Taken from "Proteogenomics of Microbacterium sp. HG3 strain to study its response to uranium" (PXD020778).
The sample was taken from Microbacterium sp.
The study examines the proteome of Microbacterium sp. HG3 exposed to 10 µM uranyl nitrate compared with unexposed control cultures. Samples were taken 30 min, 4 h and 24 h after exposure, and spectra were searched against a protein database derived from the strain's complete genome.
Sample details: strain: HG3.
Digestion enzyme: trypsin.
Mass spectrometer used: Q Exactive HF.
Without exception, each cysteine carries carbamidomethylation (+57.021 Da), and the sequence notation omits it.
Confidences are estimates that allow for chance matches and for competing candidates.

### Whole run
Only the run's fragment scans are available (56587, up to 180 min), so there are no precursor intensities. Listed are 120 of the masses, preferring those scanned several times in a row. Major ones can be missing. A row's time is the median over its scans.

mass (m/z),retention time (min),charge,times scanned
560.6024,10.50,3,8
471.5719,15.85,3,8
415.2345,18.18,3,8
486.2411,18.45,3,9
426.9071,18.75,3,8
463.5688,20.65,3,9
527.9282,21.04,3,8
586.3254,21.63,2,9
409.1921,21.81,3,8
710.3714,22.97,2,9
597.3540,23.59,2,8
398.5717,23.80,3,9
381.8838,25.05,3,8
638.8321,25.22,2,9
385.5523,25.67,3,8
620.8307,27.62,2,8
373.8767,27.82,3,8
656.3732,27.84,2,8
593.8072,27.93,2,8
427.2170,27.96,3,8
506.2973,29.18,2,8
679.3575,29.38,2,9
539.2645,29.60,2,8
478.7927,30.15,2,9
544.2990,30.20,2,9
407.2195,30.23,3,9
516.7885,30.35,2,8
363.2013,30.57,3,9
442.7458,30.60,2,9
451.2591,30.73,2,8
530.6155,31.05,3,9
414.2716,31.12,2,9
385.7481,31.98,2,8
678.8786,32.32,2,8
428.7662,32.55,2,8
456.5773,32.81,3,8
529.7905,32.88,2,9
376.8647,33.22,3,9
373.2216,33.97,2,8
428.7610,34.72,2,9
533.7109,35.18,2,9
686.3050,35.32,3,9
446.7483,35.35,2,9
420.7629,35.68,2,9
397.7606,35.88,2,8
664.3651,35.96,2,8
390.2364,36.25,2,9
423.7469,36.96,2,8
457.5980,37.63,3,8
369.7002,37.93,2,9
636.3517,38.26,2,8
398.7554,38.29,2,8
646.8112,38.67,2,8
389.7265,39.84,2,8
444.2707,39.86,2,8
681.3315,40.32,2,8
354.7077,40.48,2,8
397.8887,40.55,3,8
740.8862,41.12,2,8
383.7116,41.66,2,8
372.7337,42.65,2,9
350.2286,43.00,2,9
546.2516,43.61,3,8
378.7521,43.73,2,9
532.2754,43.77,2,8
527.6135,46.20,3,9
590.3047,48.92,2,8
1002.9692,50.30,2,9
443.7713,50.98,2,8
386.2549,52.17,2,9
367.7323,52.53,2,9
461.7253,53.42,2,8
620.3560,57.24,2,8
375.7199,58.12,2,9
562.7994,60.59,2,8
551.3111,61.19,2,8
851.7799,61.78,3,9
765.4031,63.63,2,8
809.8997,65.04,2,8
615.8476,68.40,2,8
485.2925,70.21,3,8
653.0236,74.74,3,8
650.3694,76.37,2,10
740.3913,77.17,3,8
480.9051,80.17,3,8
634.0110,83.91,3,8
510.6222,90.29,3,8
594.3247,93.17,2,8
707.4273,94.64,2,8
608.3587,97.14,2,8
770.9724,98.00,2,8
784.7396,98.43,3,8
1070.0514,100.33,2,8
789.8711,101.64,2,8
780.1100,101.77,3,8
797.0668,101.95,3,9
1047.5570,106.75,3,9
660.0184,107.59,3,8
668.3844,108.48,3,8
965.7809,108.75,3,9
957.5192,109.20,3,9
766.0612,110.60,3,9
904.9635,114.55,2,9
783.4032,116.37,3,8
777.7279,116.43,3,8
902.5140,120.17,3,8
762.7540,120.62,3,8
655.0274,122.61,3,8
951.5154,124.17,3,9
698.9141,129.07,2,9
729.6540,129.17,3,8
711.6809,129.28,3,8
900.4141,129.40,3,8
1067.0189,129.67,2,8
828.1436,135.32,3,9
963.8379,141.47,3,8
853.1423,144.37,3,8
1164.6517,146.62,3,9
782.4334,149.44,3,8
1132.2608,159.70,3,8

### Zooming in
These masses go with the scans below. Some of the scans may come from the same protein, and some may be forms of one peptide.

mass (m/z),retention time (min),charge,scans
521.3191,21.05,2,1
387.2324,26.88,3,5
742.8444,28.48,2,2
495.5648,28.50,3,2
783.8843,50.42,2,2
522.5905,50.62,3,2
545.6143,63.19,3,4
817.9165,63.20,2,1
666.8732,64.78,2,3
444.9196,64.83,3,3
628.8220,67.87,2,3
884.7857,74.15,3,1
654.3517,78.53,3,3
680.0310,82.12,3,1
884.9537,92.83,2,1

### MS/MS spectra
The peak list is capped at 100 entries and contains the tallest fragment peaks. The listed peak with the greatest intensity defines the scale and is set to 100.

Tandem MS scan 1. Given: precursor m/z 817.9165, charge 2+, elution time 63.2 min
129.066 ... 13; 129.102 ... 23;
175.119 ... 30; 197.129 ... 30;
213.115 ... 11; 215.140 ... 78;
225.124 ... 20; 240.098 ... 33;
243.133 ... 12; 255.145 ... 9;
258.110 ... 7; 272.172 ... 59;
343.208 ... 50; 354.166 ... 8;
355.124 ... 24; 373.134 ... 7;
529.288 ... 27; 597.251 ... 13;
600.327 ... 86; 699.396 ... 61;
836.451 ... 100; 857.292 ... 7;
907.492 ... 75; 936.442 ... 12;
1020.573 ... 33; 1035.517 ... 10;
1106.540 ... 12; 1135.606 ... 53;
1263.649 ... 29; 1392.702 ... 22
Interpreted peaks:
mz,ion
175.12,y1
215.14,a2
225.12,b2-H2O
240.10,int EQ-H2O
243.13,b2
255.15,y2-NH3
258.11,int EQ
272.17,y2
343.21,y3
354.17,b3-H2O
355.12,int EQD-H2O
373.13,int EQD
529.29,y4
597.25,b5-H2O
600.33,y5
699.40,y6
836.45,y7
907.49,y8
936.44,b8
1020.57,y9
1035.52,b9
1106.54,b10
1135.61,y10
1263.65,y11
1392.70,y12
Leading candidate: EIEQDLAHVAWAPR (confident)

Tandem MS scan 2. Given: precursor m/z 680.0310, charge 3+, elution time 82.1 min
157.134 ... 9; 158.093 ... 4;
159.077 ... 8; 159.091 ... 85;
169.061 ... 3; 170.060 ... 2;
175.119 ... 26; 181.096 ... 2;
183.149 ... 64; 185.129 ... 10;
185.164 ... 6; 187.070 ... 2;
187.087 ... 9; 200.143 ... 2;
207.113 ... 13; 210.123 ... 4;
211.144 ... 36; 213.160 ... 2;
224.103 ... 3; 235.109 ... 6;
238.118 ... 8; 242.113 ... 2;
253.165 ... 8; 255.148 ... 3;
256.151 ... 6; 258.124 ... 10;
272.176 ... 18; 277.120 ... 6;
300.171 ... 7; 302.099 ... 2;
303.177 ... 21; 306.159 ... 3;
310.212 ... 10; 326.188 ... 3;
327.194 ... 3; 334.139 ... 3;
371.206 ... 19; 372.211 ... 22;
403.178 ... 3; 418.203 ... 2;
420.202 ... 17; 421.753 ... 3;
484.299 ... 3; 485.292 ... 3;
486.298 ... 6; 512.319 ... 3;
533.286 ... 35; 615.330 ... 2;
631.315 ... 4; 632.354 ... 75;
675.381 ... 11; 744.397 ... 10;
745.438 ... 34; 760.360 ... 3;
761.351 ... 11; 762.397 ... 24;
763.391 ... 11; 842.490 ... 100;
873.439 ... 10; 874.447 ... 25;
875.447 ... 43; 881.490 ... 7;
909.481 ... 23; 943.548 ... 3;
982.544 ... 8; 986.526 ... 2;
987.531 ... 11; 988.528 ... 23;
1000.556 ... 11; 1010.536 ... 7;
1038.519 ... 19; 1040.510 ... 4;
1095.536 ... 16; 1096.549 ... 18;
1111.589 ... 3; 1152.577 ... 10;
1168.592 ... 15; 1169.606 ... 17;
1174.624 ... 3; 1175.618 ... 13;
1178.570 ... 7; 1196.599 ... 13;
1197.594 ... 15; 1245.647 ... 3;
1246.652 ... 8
Interpreted peaks:
mz,ion
158.09,y1-NH3
175.12,y1
253.17,b2-NH3
306.16,y2
310.21,int PIV
334.14,int FEG
403.18,y3-NH3
420.20,y3
421.75,y7++
512.32,b4
533.29,y4
615.33,y5-NH3
632.35,y5
675.38,b5
744.40,b6-H2O
745.44,y6
842.49,y7
881.49,a7
909.48,b7
982.54,y9-H2O
1000.56,y9
1010.54,a8
1038.52,b8
1095.54,b9
1111.59,y10-H2O
1168.59,a10
1196.60,b10
1197.59,b10 iso1
Leading candidate: LRELYSFEGTPIVINMR (confident)
Probable co-eluting peptide: IAWILENVDGAR (2+), giving b2 185.13, y3 303.18, b3 371.21, y4 418.20, y6 631.32, y7 760.36, y8 873.44, y9 986.53

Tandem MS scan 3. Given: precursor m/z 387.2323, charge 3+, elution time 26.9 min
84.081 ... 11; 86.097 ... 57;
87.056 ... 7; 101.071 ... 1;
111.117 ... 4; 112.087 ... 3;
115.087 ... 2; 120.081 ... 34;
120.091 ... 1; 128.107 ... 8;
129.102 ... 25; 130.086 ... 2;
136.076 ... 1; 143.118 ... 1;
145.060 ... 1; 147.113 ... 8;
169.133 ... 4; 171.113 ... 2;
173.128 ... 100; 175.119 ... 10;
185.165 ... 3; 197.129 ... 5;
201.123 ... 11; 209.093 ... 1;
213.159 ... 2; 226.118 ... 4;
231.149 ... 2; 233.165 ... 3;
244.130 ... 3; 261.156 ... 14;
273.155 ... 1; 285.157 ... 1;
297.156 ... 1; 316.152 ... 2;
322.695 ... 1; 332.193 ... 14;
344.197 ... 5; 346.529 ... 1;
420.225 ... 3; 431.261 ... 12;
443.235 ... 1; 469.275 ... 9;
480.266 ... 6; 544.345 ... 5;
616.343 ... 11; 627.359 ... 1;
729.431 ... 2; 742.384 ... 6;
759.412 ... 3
Interpreted peaks:
mz,ion
84.08,Imm-K-NH3
86.10,Imm-L/I
87.06,Imm-N
120.08,Imm-F
129.10,y1-H2O
130.09,y1-NH3
143.12,int VA-CO
145.06,b2
147.11,y1
169.13,int PV-CO
171.11,int VA
185.17,int LV-CO
197.13,int PV
213.16,int LV
244.13,y2-NH3
261.16,y2
273.16,b3
285.16,int VAN
332.19,y3
344.20,int PVF
431.26,y4
469.28,b5
544.35,y5
616.34,b6
729.43,b7
Leading candidate: SGKPVFLVANK (confident)

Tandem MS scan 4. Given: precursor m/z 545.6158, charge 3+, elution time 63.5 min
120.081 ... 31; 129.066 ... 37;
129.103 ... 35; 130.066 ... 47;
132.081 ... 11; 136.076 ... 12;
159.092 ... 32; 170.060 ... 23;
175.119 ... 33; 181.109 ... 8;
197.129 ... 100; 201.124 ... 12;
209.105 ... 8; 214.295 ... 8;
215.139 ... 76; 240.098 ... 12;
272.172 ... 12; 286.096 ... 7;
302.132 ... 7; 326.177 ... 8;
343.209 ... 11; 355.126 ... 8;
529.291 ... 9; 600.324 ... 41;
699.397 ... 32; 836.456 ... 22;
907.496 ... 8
The same neutral mass as scan 1, in a different charge state and at about the same time. Shared peaks include scan 1's y1, y2, y3, y4, y5, y6, y7 and y8.
Interpreted peaks:
mz,ion
159.09,Imm-W
175.12,y1
181.11,int AH-CO
209.11,int AH
215.14,a2
272.17,y2
343.21,y3
529.29,y4
600.32,y5
699.40,y6
836.46,y7
907.50,y8
Leading candidate: EIEQDLAHVAWAPR (confident)

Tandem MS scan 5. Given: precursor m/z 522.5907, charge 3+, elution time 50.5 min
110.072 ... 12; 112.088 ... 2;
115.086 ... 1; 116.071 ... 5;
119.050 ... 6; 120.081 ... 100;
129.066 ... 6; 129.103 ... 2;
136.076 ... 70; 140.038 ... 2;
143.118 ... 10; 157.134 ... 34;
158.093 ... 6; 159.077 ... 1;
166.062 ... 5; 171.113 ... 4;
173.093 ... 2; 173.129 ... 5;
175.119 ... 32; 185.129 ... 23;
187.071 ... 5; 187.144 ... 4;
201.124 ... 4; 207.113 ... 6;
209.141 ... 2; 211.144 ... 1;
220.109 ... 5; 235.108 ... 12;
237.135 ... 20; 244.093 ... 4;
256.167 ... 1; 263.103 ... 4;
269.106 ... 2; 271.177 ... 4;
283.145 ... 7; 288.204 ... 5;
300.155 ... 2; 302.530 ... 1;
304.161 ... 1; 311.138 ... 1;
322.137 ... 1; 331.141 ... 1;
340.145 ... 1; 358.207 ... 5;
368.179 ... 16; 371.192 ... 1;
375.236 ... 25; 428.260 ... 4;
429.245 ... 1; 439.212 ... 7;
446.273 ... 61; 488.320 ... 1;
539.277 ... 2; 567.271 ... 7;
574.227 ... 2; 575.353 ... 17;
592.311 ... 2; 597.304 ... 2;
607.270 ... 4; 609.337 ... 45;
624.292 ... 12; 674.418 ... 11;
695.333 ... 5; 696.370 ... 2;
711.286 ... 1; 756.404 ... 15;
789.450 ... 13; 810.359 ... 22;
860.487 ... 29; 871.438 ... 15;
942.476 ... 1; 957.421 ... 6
Interpreted peaks:
mz,ion
110.07,Imm-H
112.09,Imm-R-NH3
120.08,Imm-F
129.07,int GA
136.08,Imm-Y
158.09,y1-NH3
159.08,int AS
173.13,int SL-CO
175.12,y1
187.07,int AD
201.12,int SL
207.11,int YA-CO
209.14,a2
220.11,b4++
235.11,int YA
237.14,b2
244.09,int GAD
263.10,int DF
269.11,int HM
271.18,y2-NH3
283.15,int FY-CO
288.20,y2
311.14,int FY
340.15,int HMA
358.21,y3-NH3
368.18,b3
375.24,y3
428.26,y4-H2O
429.25,y4-NH3
439.21,b4
446.27,y4
539.28,a5
567.27,b5
592.31,y5-NH3
607.27,b6-NH3
609.34,y5
624.29,b6
695.33,b7
756.40,y6
810.36,b8
871.44,y7
942.48,y8
957.42,b9
Leading candidate: VHMAQGADFYASLR (confident)
Probable co-eluting peptide: ALADVSITVR (2+), giving b2 185.13, b3 256.17, b4 371.19, y4 488.32, y5 575.35, y6 674.42, y7 789.45, y8 860.49

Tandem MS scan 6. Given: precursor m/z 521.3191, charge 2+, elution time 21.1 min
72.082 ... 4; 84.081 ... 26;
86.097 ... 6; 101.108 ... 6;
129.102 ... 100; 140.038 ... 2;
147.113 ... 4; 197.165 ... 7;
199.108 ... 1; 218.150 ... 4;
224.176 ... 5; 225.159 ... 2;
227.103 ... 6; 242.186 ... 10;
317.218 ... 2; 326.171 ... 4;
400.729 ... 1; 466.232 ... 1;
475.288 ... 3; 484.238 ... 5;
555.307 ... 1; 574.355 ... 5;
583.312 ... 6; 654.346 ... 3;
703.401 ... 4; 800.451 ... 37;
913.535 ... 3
Interpreted peaks:
mz,ion
72.08,Imm-V
84.08,Imm-K-NH3
86.10,Imm-L/I
101.11,a1
129.10,y1-H2O
147.11,y1
218.15,y2
224.18,b2-H2O
225.16,b2-NH3
242.19,b2
317.22,y3
326.17,int PEV
400.73,y8++
475.29,y5
484.24,int PEVSA
574.36,y6
583.31,int PEVSAV
703.40,y7
800.45,y8
913.54,y9
Leading candidate: KLPEVSAVAK (confident)

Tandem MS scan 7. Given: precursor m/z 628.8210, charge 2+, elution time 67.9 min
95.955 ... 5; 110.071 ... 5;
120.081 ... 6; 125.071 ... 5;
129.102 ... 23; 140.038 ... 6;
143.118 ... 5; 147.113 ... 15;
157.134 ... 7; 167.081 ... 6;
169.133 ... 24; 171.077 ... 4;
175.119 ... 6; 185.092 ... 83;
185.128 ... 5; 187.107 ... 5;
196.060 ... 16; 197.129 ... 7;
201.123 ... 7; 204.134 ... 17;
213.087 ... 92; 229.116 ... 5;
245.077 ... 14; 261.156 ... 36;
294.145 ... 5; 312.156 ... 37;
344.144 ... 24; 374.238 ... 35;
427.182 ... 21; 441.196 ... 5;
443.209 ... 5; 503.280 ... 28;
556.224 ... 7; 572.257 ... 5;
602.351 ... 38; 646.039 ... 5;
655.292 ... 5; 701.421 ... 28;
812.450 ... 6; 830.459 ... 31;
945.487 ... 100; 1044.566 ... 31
Interpreted peaks:
mz,ion
129.10,y1-H2O
147.11,y1
169.13,int PV-CO
185.09,a2
187.11,y2-NH3
197.13,int PV
201.12,int EV-CO
204.13,y2
213.09,b2
229.12,int EV
245.08,int DE
261.16,y3
294.15,b3-H2O
312.16,b3
344.14,int VDE
374.24,y4
427.18,b4
441.20,int PVDE
503.28,y5
556.22,b5
602.35,y6
655.29,b6
701.42,y7
812.45,y8-H2O
830.46,y8
945.49,y9
Leading candidate: DPVDEVVELGGK (confident)

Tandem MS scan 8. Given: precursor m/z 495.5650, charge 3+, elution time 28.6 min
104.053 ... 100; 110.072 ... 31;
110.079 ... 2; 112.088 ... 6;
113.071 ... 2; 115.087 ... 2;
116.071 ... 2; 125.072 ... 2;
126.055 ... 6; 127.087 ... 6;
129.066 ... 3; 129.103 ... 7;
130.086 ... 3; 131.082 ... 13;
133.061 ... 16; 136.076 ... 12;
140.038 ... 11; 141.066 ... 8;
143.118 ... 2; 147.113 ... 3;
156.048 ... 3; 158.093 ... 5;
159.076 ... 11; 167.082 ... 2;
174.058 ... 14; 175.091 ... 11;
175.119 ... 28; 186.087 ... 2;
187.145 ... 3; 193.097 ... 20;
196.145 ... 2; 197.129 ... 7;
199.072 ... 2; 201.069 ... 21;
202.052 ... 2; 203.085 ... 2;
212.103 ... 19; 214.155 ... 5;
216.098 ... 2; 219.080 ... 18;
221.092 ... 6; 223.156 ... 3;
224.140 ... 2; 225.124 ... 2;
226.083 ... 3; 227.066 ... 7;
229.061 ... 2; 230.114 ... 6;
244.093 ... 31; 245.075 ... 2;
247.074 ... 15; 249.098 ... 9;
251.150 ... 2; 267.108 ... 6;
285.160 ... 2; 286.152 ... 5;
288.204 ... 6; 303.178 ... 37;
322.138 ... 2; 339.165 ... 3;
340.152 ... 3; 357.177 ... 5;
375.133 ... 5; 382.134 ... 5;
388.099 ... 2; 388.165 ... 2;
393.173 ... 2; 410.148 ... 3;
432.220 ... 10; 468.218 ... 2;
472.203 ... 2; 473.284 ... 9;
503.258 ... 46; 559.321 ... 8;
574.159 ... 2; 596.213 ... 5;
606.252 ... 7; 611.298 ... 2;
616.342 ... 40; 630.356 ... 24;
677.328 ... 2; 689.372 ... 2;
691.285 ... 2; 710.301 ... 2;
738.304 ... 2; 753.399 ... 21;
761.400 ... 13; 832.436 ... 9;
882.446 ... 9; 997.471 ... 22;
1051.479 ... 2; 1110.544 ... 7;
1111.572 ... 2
Interpreted peaks:
mz,ion
104.05,Imm-M
110.07,Imm-H
112.09,Imm-R-NH3
158.09,y1-NH3
175.12,y1
216.10,int DQ-CO
219.08,a2
223.16,int HL-CO
227.07,int DE-H2O
244.09,int DQ
245.08,int DE
247.07,b2
249.10,int EH-H2O
251.15,int HL
267.11,int EH
286.15,y2-NH3
303.18,y2
357.18,int DQL
375.13,b3
382.13,int DEH
432.22,y3
472.20,int DQLD
503.26,y4
611.30,y10-NH3++
616.34,y5
677.33,y11++
753.40,y6
882.45,y7
997.47,y8
1110.54,y9
Leading candidate: MDQLDEHLAEQR (confident)

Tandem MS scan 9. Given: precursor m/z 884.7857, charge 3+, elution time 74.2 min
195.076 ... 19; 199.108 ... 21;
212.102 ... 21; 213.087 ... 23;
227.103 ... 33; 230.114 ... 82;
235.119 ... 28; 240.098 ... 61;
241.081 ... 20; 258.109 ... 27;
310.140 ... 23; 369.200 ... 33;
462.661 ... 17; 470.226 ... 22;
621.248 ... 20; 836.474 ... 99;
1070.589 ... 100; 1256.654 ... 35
Interpreted peaks:
mz,ion
199.11,int EP-CO
227.10,int EP
230.11,a2
235.12,int PH
240.10,b2-H2O
241.08,b2-NH3
258.11,b2
369.20,y3
470.23,int PETAA
836.47,y8
1070.59,y10
1256.65,y12
Leading candidate: QEPETAALWSLGLGEPHPVSAIHGR (tentative)

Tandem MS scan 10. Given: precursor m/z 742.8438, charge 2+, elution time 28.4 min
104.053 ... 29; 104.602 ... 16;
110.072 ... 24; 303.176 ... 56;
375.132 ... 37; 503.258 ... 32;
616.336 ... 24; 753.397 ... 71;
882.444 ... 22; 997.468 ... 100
Same neutral mass as scan 8, at another charge and at about the same time. The peaks in common include scan 8's b3, y2, y4, y5, y6, y7 and y8.
Interpreted peaks:
mz,ion
104.05,Imm-M
110.07,Imm-H
303.18,y2
375.13,b3
503.26,y4
616.34,y5
753.40,y6
882.44,y7
997.47,y8
Leading candidate: MDQLDEHLAEQR (confident)

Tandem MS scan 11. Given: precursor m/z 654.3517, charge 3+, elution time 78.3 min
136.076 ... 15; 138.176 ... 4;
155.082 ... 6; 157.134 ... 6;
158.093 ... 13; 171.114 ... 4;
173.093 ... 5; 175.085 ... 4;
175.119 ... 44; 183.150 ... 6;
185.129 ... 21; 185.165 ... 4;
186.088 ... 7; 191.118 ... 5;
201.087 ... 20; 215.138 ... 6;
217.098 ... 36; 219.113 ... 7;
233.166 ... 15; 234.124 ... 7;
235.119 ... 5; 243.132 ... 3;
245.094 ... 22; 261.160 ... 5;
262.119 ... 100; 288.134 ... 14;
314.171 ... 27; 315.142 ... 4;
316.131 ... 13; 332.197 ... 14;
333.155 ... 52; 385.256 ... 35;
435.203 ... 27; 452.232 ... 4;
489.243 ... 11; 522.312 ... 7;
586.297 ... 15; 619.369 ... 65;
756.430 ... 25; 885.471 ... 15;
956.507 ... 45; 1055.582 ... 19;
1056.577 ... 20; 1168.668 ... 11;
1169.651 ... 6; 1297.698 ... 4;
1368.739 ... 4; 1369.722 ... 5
Interpreted peaks:
mz,ion
157.13,int LA-CO
158.09,y1-NH3
171.11,int VA
173.09,int AE-CO
175.12,y1
185.13,int LA
186.09,int NA
191.12,int AF-CO
201.09,int AE
215.14,int EL-CO
219.11,int AF
233.17,int FL-CO
234.12,a2
235.12,int HP
243.13,int EL
245.09,b2-NH3
261.16,int FL
262.12,b2
314.17,int LAE
315.14,b3-H2O
316.13,b3-NH3
332.20,int AFL
333.16,b3
385.26,y3
435.20,int AEHP
522.31,y4
619.37,y5
756.43,y6
885.47,y7
956.51,y8
1055.58,y9
1056.58,y9 iso1
1168.67,y10
1297.70,y11
1368.74,y12
Leading candidate: FNAFLAELVAEHPHPLR (confident)

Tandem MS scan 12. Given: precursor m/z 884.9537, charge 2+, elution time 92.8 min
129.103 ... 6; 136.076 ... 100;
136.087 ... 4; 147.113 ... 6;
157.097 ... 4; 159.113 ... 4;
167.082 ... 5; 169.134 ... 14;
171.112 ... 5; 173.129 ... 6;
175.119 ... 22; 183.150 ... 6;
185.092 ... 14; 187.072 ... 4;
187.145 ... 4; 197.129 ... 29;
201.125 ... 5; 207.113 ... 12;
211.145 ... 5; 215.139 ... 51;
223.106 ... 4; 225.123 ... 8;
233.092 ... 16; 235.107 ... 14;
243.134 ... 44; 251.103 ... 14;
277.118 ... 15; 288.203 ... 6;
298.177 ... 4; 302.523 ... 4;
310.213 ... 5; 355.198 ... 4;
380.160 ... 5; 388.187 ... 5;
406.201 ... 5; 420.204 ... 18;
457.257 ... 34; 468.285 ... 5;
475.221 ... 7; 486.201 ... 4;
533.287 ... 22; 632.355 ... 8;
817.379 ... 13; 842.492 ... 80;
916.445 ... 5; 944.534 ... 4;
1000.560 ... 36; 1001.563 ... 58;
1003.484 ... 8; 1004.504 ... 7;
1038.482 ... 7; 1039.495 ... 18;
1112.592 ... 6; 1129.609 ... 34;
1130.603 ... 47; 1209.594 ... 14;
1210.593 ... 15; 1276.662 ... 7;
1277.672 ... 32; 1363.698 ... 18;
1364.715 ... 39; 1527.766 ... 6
Compared with scan 2, the neutral mass is about 269.18 Da lighter. The peaks in common include that scan's y1, y3, y4, y5, y7 and y9. Shifted by that mass: that scan's b4 to 243.13 (b2 here), b5 to 406.20 (b3 here).
Interpreted peaks:
mz,ion
136.08,Imm-Y
175.12,y1
183.15,int PI-CO
187.07,int EG
207.11,int SF-CO
211.15,int PI
215.14,a2
223.11,int YS-CO
225.12,b2-H2O
233.09,int YS-H2O
235.11,int SF
243.13,b2
251.10,int YS
277.12,int FE
310.21,int PIV
388.19,b3-H2O
406.20,b3
420.20,y3
475.22,b4-H2O
533.29,y4
632.36,y5
842.49,y7
1000.56,y9
1112.59,y10-NH3
1129.61,y10
1130.60,y10 iso1
1276.66,y11
1363.70,y12
Leading candidate: ELYSFEGTPIVINMR (confident)

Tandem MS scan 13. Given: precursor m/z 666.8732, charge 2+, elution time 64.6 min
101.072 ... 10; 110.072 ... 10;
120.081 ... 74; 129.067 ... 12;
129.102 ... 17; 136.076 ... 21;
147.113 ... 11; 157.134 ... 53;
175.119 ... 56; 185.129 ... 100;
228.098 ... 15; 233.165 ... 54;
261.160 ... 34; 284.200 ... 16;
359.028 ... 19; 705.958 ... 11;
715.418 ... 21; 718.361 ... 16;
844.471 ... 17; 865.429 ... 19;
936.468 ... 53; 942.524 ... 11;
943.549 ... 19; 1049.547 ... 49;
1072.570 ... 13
Interpreted peaks:
mz,ion
120.08,Imm-F
157.13,a2
175.12,y1
185.13,b2
284.20,b3
718.36,y5
865.43,y6
936.47,y7
1049.55,y8
Leading candidate: ALVLAFNKWDR (confident)

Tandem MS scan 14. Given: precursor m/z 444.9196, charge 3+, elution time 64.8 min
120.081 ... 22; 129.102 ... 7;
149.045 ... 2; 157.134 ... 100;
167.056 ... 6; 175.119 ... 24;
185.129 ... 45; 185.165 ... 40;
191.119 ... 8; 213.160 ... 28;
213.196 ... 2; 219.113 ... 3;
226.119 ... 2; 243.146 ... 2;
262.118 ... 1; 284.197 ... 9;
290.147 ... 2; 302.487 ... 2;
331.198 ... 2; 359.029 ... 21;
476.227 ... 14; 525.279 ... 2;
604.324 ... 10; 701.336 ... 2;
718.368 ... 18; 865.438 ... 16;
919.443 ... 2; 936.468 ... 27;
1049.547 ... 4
Same neutral mass as scan 13, at another charge and at about the same time. The peaks in common include scan 13's b2, b3, y1, y5, y6, y7 and y8.
Interpreted peaks:
mz,ion
120.08,Imm-F
157.13,a2
175.12,y1
185.13,b2
185.17,int LV-CO
191.12,int AF-CO
213.16,int LV
219.11,int AF
243.15,int NK
262.12,int FN
284.20,b3
290.15,y2
476.23,y3
525.28,y8++
604.32,y4
701.34,y5-NH3
718.37,y5
865.44,y6
919.44,y7-NH3
936.47,y7
1049.55,y8
Leading candidate: ALVLAFNKWDR (confident)

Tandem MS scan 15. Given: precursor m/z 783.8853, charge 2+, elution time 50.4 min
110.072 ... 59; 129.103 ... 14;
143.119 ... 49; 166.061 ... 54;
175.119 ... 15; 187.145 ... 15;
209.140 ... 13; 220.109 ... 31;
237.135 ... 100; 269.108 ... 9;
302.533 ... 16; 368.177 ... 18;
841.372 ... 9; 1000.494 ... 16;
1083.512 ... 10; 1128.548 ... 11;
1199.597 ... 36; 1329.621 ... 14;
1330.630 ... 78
Interpreted peaks:
mz,ion
110.07,Imm-H
175.12,y1
209.14,a2
237.14,b2
368.18,b3
1329.62,y12
1330.63,y12 iso1
Leading candidate: VHMAQGADFYASLR as its M+1 isotope (tentative)

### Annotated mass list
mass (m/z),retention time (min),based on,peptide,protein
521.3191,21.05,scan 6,KLPEVSAVAK,der
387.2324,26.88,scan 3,SGKPVFLVANK,der
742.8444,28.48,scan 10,MDQLDEHLAEQR,der
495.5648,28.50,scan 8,MDQLDEHLAEQR,der
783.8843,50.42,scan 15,VHMAQGADFYASLR as its M+1 isotope (uncertain),"der, if the peptide is right"
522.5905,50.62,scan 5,VHMAQGADFYASLR,der
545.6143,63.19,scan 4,EIEQDLAHVAWAPR,der
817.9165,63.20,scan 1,EIEQDLAHVAWAPR,der
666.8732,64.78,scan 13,ALVLAFNKWDR,der
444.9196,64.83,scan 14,ALVLAFNKWDR,der
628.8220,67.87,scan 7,DPVDEVVELGGK,der
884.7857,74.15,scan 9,QEPETAALWSLGLGEPHPVSAIHGR (uncertain),"der, if the peptide is right"
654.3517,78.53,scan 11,FNAFLAELVAEHPHPLR,der
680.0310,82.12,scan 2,LRELYSFEGTPIVINMR,der
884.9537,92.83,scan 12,ELYSFEGTPIVINMR,der

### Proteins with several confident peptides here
- Scans 1, 2, 3, 4, 5, 6, 7, 8, 10, 11, 12, 13 and 14: 10 peptides of GTPase Der (der, A0A4Y4BCM1, Microbacterium maritypicum). These scans cover residues 17-28, 172-182, 224-233, 276-287, 301-314, 352-362, 380-393, 427-443 and 483-499 of its 506 residues. Scans 9 and 15 may belong here too.